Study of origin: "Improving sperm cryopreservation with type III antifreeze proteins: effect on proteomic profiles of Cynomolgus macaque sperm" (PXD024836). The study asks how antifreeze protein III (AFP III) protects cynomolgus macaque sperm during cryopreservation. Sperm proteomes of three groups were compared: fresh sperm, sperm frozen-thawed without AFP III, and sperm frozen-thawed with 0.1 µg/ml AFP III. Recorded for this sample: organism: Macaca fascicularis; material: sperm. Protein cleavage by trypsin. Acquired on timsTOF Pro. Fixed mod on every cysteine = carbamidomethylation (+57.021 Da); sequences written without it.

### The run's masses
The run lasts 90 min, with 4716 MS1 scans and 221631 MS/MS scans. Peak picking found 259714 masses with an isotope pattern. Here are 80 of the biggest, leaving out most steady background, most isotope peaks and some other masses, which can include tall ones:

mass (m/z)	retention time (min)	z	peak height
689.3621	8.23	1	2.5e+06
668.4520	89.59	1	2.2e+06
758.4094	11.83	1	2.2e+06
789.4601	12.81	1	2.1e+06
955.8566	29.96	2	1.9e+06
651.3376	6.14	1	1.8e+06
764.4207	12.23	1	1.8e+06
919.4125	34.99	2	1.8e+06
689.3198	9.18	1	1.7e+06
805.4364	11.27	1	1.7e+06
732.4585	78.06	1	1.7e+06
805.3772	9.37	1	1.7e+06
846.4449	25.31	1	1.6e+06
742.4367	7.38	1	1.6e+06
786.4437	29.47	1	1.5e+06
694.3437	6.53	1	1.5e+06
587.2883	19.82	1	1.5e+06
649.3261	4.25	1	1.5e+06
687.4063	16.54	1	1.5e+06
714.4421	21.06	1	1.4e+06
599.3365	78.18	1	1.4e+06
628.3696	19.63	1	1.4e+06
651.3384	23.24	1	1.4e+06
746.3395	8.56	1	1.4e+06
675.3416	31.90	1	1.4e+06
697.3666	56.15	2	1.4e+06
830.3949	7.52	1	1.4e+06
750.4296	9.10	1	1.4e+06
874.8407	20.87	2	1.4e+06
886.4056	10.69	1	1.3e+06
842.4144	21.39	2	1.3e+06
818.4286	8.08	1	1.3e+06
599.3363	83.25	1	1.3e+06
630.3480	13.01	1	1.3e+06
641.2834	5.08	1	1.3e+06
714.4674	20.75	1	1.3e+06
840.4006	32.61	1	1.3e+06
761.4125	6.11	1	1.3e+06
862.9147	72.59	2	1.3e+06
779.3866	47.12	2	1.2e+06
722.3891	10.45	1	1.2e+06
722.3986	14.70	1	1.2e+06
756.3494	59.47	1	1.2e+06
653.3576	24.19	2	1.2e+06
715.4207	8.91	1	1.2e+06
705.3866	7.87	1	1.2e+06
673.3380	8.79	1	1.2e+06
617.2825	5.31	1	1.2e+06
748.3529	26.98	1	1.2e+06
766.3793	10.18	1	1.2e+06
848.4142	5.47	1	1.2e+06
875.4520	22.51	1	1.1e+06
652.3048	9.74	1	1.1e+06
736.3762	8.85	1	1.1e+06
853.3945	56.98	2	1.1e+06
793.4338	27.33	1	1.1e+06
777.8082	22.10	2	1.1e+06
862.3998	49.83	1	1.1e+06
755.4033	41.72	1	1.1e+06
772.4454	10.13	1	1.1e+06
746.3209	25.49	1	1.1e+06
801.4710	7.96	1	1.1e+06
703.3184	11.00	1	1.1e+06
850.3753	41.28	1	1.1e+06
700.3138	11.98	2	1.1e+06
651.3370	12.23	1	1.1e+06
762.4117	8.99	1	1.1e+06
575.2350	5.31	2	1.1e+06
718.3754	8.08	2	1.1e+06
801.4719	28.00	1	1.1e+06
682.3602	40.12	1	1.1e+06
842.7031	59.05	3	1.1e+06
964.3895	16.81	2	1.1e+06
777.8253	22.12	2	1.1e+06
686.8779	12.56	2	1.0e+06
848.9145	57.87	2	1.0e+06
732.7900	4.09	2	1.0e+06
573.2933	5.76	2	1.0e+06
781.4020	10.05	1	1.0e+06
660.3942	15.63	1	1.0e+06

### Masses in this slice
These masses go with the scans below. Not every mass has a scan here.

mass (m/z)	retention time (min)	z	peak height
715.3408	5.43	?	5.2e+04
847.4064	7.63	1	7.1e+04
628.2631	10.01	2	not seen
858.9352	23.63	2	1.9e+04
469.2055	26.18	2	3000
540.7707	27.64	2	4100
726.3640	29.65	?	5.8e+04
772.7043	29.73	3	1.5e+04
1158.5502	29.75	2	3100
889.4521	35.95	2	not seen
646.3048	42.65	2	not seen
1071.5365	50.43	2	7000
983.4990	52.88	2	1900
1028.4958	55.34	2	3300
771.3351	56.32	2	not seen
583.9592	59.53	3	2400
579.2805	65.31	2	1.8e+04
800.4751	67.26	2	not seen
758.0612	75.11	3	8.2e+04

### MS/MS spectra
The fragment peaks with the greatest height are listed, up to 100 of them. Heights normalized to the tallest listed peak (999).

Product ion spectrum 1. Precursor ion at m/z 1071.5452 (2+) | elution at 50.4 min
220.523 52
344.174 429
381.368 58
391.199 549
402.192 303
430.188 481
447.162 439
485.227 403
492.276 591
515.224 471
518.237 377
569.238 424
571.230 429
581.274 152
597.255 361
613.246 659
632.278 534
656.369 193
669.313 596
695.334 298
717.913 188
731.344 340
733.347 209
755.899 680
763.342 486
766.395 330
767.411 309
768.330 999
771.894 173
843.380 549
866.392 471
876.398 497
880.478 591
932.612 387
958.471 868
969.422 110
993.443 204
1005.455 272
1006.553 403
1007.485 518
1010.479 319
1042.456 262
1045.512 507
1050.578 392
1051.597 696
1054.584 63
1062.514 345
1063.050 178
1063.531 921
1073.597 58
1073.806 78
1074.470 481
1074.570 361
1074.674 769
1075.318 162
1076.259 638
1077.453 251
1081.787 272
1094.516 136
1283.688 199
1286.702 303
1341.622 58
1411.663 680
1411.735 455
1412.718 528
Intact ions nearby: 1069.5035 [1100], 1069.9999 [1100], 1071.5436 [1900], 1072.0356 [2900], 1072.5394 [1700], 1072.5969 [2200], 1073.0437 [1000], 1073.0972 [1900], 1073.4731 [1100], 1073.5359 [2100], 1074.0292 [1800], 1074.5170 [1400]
Match: LDNSTTVQYAGLLHHLTMK - low, 50%
Fragment annotation:
402.192	a4
430.188	b4
492.276	y4
632.278	b6
731.344	b7
755.899	y13 2+
766.395	y6
1005.455	b9-NH3
1062.514	parent-H2O 2+
1283.688	y11
1411.735	y12

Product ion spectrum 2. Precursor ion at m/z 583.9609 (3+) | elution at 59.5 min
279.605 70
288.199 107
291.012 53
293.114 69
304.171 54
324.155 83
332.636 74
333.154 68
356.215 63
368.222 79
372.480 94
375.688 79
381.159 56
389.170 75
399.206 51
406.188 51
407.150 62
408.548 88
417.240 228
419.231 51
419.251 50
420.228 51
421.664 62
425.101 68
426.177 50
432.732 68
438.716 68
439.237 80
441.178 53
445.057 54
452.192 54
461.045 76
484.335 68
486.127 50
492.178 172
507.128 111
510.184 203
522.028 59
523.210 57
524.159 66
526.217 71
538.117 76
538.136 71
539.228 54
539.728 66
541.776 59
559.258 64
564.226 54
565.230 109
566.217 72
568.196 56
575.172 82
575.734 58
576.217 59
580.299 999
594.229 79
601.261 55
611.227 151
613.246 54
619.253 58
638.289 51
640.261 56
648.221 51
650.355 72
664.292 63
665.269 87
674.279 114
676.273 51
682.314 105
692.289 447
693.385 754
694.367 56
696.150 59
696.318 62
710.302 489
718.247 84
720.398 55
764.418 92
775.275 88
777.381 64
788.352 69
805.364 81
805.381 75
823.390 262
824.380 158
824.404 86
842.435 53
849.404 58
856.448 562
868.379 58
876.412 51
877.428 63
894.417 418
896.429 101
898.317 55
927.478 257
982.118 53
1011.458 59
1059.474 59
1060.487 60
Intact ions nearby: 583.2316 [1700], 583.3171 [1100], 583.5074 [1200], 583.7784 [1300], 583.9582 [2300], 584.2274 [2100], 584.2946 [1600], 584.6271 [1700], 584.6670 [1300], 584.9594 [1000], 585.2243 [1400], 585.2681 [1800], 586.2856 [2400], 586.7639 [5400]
Match: EDQHTVLAYLYEIR - high, 99%
Fragment annotation:
288.199	y2
417.240	y3
438.716	b8-H2O 2+
492.178	b4-H2O
510.184	b4
580.299	y4
611.227	b5
692.289	b6-H2O
693.385	y5
710.302	b6
805.381	b7-H2O
823.390	b7
856.448	y6
876.412	b8-H2O
894.417	b8
927.478	y7

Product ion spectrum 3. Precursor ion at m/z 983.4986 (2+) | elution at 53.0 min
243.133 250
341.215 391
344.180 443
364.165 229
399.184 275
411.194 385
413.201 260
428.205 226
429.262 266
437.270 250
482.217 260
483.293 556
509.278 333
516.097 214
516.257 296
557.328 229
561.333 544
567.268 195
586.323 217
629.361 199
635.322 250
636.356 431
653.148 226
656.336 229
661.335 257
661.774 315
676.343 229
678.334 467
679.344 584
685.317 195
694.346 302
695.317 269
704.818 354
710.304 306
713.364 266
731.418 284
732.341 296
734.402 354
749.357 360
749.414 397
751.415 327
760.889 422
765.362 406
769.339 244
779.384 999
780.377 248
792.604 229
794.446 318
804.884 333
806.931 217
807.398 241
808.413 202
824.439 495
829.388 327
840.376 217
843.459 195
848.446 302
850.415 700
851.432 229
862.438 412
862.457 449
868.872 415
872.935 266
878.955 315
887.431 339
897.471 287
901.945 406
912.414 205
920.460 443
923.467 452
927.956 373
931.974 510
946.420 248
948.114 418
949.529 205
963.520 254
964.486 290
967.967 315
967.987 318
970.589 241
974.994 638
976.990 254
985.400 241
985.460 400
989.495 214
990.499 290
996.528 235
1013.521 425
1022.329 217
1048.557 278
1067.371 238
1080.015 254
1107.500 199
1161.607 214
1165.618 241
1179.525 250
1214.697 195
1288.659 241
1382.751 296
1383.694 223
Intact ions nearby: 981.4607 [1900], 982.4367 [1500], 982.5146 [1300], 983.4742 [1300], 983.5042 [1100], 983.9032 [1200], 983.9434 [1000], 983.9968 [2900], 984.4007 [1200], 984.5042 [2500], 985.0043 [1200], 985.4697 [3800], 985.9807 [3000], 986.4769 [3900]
Match: unidentified

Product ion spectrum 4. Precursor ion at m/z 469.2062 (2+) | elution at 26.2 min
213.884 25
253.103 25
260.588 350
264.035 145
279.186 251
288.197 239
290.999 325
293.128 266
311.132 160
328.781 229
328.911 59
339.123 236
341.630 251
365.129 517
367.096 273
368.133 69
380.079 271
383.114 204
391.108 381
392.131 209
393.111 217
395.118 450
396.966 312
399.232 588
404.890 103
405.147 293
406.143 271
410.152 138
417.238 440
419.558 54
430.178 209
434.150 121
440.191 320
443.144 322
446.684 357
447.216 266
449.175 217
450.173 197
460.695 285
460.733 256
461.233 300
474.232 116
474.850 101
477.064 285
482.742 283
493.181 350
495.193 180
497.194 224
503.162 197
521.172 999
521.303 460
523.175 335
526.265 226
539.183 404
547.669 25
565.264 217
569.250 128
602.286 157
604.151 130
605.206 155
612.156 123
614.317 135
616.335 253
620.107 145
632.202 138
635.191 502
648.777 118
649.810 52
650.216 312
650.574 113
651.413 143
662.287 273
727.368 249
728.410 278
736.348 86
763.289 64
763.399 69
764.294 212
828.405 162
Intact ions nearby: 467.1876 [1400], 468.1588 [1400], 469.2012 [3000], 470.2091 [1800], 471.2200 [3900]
Match: EEMMELR - medium, 70%
Fragment annotation:
288.197	y2
399.232	y3-H2O
417.238	y3
460.695	parent-NH3 2+
503.162	b4-H2O
521.172	b4
632.202	b5-H2O
650.216	b5
662.287	y5-NH3
763.289	b6

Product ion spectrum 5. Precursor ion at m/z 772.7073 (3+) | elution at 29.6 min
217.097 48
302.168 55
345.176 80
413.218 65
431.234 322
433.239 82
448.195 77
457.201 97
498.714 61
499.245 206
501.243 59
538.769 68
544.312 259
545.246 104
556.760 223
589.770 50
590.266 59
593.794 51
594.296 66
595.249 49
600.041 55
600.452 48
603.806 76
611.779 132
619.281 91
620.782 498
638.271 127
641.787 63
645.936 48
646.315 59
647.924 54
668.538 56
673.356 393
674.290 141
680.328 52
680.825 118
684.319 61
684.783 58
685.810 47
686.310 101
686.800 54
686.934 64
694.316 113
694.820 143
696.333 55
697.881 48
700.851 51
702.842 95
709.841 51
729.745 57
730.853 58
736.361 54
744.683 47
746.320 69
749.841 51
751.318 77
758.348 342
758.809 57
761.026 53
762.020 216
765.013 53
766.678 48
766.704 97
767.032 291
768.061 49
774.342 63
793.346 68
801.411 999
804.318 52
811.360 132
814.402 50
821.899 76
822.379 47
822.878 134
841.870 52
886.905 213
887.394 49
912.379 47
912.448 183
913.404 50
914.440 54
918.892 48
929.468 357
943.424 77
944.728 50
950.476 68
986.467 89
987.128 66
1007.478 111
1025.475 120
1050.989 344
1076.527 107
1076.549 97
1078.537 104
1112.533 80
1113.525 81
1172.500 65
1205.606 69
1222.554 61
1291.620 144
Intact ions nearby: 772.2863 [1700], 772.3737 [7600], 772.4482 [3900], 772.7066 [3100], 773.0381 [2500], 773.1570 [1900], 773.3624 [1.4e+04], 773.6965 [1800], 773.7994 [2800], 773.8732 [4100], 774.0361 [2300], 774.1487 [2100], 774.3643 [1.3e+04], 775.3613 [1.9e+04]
Match: SKEEAEHTISQFQQEIQQR - high, 99%
Fragment annotation:
302.168	int(TIS)
345.176	b3
413.218	y3-H2O
431.234	y3
448.195	b8-NH3 2+
499.245	int(QQEI)
538.769	y8 2+
544.312	y4
545.246	b5
556.760	b10 2+
593.794	y9-H2O 2+
594.296	y9-NH3 2+
611.779	b11-H2O 2+
620.782	b11 2+
646.315	y10 2+
673.356	y5
674.290	b6
685.810	b12-NH3 2+
694.316	b12 2+
694.820	b12 2+ M+1
749.841	b13-NH3 2+
758.348	b13 2+
766.704	parent-H2O 3+
767.032	parent-NH3 3+
793.346	b7-H2O
801.411	y6
811.360	b7
821.899	y13 2+
822.379	b14 2+
886.905	b15 2+
912.379	b8
912.448	y7-NH3
929.468	y7
943.424	b16 2+
986.467	y16 2+
1007.478	b17 2+
1025.475	b9
1050.989	y17 2+
1076.549	y8
1222.554	b11-H2O
1291.620	y10

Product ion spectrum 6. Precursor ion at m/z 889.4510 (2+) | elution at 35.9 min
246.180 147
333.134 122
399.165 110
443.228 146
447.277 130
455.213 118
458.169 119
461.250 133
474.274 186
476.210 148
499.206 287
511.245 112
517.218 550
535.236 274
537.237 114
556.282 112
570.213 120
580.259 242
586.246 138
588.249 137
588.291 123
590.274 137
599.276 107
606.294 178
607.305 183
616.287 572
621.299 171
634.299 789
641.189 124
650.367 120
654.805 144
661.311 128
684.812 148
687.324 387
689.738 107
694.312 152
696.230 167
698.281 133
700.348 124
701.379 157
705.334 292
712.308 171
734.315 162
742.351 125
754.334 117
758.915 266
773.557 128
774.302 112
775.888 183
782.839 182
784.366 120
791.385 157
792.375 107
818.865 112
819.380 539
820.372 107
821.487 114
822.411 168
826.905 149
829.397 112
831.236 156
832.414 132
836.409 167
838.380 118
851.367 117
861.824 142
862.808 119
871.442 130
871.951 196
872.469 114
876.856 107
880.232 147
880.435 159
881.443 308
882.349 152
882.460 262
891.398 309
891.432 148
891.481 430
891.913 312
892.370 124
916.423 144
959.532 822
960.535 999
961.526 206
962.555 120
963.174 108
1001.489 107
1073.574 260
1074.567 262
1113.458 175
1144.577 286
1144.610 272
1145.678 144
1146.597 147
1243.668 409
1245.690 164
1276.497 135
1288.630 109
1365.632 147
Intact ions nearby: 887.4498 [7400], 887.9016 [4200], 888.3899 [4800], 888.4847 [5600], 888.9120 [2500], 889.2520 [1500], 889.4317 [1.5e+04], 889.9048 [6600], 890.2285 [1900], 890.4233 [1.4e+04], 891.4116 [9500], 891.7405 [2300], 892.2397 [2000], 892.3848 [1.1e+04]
Match: SSSTTAVANPTLSSLDVK - fairly high, 90%
Fragment annotation:
246.180	y2
517.218	b6-H2O
535.236	b6
616.287	b7-H2O
634.299	b7
687.324	b8-H2O
705.334	b8
758.915	y15 2+
791.385	a9
819.380	b9
880.435	parent-H2O 2+
916.423	b10
959.532	y9
960.535	y9 M+1
1073.574	y10
1144.610	y11
1243.668	y12

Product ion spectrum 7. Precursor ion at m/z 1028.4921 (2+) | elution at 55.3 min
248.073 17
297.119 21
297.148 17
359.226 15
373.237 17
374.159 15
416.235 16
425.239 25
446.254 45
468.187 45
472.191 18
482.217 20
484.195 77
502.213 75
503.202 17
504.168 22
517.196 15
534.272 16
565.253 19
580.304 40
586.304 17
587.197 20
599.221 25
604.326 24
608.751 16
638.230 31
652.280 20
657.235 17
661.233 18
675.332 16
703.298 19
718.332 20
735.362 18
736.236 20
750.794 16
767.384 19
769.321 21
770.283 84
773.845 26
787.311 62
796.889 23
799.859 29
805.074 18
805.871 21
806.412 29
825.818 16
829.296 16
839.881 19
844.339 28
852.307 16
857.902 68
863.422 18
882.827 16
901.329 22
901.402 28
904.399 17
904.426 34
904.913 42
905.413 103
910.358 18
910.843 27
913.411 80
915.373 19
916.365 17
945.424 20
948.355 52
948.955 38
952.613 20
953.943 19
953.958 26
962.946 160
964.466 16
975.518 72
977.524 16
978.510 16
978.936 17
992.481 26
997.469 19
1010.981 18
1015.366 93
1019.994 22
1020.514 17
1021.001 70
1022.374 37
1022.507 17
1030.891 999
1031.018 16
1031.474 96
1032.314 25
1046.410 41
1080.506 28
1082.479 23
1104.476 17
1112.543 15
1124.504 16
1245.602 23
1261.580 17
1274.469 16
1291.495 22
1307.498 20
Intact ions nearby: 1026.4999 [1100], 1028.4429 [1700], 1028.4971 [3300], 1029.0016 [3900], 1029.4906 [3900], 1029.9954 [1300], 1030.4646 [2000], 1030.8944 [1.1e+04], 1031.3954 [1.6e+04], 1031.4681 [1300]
Match: DLLTHPQGISSGDMGTSQVL - fairly high, 90%
Fragment annotation:
359.226	y3
425.239	b4-H2O
446.254	y4
580.304	b5
604.326	y6
718.332	y7-NH3
735.362	y7
805.871	b16 2+
857.902	y17 2+
904.399	b18-H2O 2+
904.913	b18-NH3 2+
913.411	b18 2+
953.943	b19-H2O 2+
962.946	b19 2+
975.518	b9
1019.994	parent-NH3 2+

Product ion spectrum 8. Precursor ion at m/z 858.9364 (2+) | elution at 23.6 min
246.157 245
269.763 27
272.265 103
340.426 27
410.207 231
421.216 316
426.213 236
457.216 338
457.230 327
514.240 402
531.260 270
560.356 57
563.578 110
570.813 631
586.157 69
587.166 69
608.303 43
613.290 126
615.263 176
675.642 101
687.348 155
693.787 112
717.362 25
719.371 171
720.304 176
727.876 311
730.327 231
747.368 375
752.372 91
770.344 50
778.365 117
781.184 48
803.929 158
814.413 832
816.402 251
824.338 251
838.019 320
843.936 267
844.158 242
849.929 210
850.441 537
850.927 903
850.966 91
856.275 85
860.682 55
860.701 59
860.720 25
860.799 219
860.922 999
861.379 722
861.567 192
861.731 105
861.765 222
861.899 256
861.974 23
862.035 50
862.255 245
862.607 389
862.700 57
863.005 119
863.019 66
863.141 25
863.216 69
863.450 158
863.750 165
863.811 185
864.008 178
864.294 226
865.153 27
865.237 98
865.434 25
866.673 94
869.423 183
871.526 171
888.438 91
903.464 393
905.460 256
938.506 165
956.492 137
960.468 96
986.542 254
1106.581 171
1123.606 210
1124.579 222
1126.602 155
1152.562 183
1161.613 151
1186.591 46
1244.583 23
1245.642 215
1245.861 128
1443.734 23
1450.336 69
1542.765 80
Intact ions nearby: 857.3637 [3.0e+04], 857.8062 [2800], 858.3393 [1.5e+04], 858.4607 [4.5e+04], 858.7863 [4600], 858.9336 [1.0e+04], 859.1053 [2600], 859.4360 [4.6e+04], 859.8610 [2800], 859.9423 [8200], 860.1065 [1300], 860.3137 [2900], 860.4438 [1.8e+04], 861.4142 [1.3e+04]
Match: VYGQEAVRPSVGPMAR - high, 99%
Fragment annotation:
246.157	y2
457.216	y4-NH3
514.240	y5-NH3
531.260	y5
570.813	y11 2+
717.362	y7
719.371	y14-NH3 2+
727.876	y14 2+
730.327	b7-NH3
747.368	b7
814.413	y8
849.929	parent-H2O 2+
850.441	parent-NH3 2+
903.464	b8
1123.606	y11-NH3
1186.591	b11
1542.765	b15

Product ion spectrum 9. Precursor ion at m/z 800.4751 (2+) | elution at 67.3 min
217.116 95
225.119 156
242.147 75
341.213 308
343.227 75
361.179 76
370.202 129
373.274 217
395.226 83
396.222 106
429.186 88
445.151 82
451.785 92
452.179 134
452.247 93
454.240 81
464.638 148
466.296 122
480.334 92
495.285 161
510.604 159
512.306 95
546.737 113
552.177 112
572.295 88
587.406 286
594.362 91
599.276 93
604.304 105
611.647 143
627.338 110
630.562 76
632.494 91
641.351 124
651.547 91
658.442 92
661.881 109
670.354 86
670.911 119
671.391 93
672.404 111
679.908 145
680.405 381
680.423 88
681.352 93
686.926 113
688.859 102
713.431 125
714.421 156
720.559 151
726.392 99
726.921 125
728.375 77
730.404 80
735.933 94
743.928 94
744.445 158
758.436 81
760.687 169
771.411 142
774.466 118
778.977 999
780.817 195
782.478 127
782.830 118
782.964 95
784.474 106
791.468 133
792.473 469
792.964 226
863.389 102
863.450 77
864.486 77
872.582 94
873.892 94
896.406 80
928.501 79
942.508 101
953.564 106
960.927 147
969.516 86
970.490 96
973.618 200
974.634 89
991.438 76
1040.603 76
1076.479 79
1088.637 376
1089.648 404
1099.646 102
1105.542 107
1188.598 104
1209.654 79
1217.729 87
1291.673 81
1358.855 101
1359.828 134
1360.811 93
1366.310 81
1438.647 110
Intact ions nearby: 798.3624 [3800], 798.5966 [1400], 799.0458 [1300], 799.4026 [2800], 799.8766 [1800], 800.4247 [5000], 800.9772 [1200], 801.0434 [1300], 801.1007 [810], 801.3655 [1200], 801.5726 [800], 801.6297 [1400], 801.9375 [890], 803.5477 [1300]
Match: IQVK[+43.0058]DTTIATILLK - low, 45%; IQVK[+43.0058]DTTLATILLK - low, 45%
Fragment annotation for the leading candidate:
225.119	b2-NH3
242.147	b2
341.213	b3
373.274	y3
495.285	b4-NH3
512.306	b4
587.406	y5
627.338	b5
658.442	y6
661.881	b12-H2O 2+
671.391	y12-NH3 2+
679.908	y12 2+
728.375	b6
743.928	y13 2+
791.468	parent-H2O 2+
942.508	b8
973.618	y9
1088.637	y10
1089.648	y10 M+1
1209.654	b11-H2O

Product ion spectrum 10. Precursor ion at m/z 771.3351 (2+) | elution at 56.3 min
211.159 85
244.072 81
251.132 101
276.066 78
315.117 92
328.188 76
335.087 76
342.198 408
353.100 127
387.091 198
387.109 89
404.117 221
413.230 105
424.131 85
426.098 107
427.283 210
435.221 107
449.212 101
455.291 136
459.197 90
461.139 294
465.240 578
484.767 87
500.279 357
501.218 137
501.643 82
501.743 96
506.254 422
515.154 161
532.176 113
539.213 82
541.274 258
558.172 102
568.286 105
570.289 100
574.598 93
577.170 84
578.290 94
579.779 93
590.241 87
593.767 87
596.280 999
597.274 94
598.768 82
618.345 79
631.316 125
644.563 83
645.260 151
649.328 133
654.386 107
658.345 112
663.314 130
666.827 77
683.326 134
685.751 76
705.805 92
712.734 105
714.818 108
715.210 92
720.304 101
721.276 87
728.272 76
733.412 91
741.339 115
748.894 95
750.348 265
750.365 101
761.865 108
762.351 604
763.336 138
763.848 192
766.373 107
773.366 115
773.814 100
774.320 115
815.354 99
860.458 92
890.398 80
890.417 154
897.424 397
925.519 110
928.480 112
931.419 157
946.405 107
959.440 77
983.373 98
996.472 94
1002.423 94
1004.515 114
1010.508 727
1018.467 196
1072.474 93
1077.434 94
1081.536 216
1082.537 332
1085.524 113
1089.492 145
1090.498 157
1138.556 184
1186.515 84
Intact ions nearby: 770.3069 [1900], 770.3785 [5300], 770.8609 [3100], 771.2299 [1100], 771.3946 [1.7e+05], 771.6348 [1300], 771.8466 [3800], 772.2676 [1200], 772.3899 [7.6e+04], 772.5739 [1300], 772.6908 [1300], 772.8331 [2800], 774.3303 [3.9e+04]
Match: DCQQLAM[+15.9949]LYNNR - fairly high, 90%
Fragment annotation:
276.066	b2
387.091	b3-NH3
404.117	b3
449.212	y7 2+
515.154	b4-NH3
532.176	b4
645.260	b5
762.351	parent-H2O 2+
897.424	y7
1010.508	y8
1138.556	y9

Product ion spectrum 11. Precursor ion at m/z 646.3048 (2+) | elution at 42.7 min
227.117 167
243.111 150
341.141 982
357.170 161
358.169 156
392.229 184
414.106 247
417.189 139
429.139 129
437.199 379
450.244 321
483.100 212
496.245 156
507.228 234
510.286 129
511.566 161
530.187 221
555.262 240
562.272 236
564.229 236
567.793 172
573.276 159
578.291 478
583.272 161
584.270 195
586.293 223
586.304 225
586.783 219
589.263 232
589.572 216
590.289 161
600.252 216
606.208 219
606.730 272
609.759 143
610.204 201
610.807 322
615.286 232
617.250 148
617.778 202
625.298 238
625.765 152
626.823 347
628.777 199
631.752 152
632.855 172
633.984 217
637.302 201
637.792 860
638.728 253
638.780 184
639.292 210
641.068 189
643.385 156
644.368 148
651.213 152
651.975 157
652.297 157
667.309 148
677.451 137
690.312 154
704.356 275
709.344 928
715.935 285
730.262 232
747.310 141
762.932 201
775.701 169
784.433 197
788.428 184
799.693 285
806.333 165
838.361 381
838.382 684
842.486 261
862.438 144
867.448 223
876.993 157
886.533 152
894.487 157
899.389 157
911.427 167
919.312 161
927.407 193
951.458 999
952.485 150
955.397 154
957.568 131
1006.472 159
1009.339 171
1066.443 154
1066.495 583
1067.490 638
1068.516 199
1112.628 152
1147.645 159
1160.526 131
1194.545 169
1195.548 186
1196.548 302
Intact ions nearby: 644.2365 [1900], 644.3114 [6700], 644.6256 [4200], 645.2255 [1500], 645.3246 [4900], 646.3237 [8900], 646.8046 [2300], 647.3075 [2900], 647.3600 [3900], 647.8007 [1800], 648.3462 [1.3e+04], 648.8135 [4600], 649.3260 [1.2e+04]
Match: PQDLEMQFQR - high, 99%
Fragment annotation:
341.141	b3
437.199	b4-NH3
450.244	y3
578.291	y4
583.272	b5
589.263	y9-NH3 2+
637.302	parent-H2O 2+
637.792	parent-NH3 2+
709.344	y5
838.382	y6
951.458	y7
1066.495	y8
1067.490	y8 M+1
1194.545	y9
1195.548	y9 M+1

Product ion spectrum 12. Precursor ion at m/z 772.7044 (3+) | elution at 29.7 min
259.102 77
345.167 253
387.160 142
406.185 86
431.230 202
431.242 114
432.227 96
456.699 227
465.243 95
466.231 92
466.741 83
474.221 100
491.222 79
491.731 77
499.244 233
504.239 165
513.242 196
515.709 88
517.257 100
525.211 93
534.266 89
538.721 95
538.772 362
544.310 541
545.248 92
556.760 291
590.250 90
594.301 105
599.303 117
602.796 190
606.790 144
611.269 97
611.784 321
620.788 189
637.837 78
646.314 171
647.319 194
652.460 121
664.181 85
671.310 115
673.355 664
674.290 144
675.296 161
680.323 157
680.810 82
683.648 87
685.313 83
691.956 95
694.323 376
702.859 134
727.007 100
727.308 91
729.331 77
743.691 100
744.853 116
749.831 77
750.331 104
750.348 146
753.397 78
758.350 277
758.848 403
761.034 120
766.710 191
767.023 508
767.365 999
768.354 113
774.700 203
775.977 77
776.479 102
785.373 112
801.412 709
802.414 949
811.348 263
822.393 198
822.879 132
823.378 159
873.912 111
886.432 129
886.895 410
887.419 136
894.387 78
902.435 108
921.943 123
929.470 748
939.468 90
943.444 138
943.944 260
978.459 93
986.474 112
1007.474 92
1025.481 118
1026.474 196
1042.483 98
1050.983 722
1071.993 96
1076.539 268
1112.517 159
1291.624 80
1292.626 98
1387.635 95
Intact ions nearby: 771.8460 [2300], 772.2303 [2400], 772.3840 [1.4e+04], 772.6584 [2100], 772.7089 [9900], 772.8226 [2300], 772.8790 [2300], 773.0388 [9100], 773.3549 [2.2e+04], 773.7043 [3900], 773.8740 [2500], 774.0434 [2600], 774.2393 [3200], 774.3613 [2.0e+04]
The same precursor as scan 5 and at about the same time. Shared peaks include that scan's y6, y7, y8, y8 2+, y10, y10 2+, y16 2+ and y17 2+.
Match: SKEEAEHTISQFQQEIQQR - high, 99%
Fragment annotation:
345.167	b3
406.185	b7 2+
431.230	y3
456.699	b8 2+
465.243	y7 2+
474.221	b4
491.222	int(SQFQ)
499.244	int(QQEI)
504.239	b9-H2O 2+
513.242	b9 2+
517.257	a5
538.772	y8 2+
544.310	y4
545.248	b5
556.760	b10 2+
594.301	y9-NH3 2+
602.796	y9 2+
611.784	b11-H2O 2+
620.788	b11 2+
646.314	y10 2+
673.355	y5
674.290	b6
685.313	b12-H2O 2+
694.323	b12 2+
702.859	y11 2+
743.691	y18 3+
749.831	b13-NH3 2+
750.331	b13-NH3 2+ M+1
753.397	y12 2+
758.350	b13 2+
758.848	b13 2+ M+1
766.710	parent-H2O 3+
767.023	parent-NH3 3+
801.412	y6
811.348	b7
822.393	b14 2+
886.432	y14 2+
886.895	b15 2+
894.387	b8-H2O
921.943	y15 2+
929.470	y7
943.444	b16 2+
943.944	b16 2+ M+1
986.474	y16 2+
1007.474	b17 2+
1025.481	b9
1042.483	y17-NH3 2+
1050.983	y17 2+
1076.539	y8
1112.517	b10
1291.624	y10
1292.626	y10 M+1
1387.635	b12

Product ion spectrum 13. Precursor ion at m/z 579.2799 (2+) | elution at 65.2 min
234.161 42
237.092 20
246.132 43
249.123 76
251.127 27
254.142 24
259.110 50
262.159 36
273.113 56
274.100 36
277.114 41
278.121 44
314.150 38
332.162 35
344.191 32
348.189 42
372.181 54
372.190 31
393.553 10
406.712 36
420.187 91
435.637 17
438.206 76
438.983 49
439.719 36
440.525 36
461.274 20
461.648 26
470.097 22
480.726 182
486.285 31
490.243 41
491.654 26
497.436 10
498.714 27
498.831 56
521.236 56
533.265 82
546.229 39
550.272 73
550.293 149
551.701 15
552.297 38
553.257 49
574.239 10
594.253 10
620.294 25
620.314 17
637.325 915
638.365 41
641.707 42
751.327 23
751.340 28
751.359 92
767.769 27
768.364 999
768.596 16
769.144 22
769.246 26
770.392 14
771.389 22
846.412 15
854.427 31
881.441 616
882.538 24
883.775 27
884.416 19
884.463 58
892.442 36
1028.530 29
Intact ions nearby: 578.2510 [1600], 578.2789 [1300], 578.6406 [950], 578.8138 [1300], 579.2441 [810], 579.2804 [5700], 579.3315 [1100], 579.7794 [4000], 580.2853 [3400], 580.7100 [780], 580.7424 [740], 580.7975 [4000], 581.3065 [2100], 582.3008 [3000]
Match: EFIMSLFDR - high, 99%
Fragment annotation:
249.123	a2
259.110	b2-H2O
273.113	y2-NH3
277.114	b2
314.150	int(IMS-H2O)
332.162	int(IMS)
348.189	int(SLF)
372.190	b3-H2O
420.187	y3-NH3
521.236	b4
533.265	y4-NH3
550.293	y4
620.314	y5-NH3
637.325	y5
751.340	y6-NH3
768.364	y6
881.441	y7
1028.530	y8

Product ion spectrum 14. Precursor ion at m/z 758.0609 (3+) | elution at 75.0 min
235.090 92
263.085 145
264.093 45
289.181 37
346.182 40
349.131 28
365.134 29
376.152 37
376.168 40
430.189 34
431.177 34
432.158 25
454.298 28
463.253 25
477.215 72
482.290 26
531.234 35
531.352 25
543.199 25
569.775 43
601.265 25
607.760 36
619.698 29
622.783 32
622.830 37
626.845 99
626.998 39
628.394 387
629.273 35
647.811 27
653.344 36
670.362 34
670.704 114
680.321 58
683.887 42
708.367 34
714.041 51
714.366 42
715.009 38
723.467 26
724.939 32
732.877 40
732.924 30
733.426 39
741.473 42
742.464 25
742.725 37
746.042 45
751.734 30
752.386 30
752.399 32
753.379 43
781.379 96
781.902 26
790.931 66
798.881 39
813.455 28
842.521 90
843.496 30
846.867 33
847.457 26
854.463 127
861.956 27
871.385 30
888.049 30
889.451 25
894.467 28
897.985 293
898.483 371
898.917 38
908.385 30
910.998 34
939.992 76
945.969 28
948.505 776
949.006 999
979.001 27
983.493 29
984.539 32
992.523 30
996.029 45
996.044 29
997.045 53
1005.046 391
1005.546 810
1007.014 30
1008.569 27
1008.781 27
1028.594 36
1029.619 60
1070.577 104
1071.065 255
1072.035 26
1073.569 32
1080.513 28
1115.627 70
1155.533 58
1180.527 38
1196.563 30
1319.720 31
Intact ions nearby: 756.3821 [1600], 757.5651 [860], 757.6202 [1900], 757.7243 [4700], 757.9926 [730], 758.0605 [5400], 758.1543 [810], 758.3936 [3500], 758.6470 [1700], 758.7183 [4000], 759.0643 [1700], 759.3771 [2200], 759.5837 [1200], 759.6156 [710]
Match: unknown

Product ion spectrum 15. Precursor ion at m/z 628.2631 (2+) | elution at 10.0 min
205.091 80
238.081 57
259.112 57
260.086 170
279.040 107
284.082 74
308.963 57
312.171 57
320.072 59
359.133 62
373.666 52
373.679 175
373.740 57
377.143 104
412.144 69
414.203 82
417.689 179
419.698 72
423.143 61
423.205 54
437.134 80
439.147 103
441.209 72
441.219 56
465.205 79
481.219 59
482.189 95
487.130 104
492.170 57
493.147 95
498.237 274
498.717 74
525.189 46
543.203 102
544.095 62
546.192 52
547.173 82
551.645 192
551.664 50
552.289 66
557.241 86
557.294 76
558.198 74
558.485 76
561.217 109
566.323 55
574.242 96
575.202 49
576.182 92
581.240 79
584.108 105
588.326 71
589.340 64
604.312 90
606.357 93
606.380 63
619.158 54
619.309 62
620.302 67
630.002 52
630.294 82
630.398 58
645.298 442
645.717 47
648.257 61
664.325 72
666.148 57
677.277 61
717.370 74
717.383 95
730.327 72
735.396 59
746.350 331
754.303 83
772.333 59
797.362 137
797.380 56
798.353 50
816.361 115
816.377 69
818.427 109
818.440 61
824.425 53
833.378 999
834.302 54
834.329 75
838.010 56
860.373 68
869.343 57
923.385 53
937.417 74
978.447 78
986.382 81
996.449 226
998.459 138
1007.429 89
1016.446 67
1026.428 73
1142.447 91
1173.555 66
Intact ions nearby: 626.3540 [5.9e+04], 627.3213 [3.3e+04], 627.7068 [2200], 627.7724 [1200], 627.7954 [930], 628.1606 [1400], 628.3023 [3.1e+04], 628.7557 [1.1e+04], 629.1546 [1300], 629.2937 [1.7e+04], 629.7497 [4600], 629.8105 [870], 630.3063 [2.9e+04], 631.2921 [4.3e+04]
Match: DGSYSTFGEHR - high, 99%
Fragment annotation:
260.086	b3
312.171	y2
373.679	y6 2+
423.143	b4
423.205	y3-H2O
441.219	y3
481.219	y4-NH3
492.170	b5-H2O
498.237	y4
498.717	y8 2+
645.298	y5
746.350	y6
816.361	y7-NH3
833.378	y7
978.447	y8-H2O
996.449	y8

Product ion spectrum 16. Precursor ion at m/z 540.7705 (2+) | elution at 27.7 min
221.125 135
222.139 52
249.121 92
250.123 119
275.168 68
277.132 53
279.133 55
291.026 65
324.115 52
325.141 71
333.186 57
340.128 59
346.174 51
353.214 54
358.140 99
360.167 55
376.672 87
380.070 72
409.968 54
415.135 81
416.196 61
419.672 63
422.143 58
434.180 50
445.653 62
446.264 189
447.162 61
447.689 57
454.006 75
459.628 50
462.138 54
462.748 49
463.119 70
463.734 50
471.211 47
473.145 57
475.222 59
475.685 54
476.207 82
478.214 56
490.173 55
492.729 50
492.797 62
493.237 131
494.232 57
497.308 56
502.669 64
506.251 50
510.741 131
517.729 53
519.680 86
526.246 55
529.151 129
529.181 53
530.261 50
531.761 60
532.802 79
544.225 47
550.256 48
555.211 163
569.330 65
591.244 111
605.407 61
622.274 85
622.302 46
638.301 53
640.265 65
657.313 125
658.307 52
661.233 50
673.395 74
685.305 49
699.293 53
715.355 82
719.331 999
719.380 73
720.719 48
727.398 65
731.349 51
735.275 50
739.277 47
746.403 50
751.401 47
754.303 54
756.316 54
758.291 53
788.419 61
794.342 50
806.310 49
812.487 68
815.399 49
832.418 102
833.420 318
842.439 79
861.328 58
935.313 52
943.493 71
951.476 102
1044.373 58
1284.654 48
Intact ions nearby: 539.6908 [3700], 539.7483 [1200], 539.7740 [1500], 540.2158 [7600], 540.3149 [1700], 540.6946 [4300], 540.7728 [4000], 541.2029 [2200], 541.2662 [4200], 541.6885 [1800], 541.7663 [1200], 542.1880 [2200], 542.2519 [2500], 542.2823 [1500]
Match: TFLPEMSQK - fairly high, 95%
Fragment annotation:
221.125	a2
249.121	b2
275.168	y2
340.128	int(PEM-H2O)
358.140	int(PEM)
360.167	y6 2+
475.222	y4-H2O
476.207	y4-NH3
493.237	y4
531.761	parent-H2O 2+
622.274	y5
719.331	b6
815.399	y7-NH3
832.418	y7

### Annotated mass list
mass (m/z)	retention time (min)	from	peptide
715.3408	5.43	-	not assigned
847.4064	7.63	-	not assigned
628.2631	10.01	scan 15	DGSYSTFGEHR
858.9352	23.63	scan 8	VYGQEAVRPSVGPMAR
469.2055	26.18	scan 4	EEMMELR (uncertain)
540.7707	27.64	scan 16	TFLPEMSQK
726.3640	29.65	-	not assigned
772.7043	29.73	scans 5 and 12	SKEEAEHTISQFQQEIQQR
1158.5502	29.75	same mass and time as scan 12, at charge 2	SKEEAEHTISQFQQEIQQR
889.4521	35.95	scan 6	SSSTTAVANPTLSSLDVK
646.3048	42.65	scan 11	PQDLEMQFQR
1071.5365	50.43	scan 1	LDNSTTVQYAGLLHHLTMK (uncertain)
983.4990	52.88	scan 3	not assigned
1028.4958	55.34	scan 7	DLLTHPQGISSGDMGTSQVL
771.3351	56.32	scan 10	DCQQLAM[+15.9949]LYNNR
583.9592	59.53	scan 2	EDQHTVLAYLYEIR
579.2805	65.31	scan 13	EFIMSLFDR
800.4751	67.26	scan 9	IQVK[+43.0058]DTTIATILLK (I or L uncertain)
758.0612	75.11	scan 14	not assigned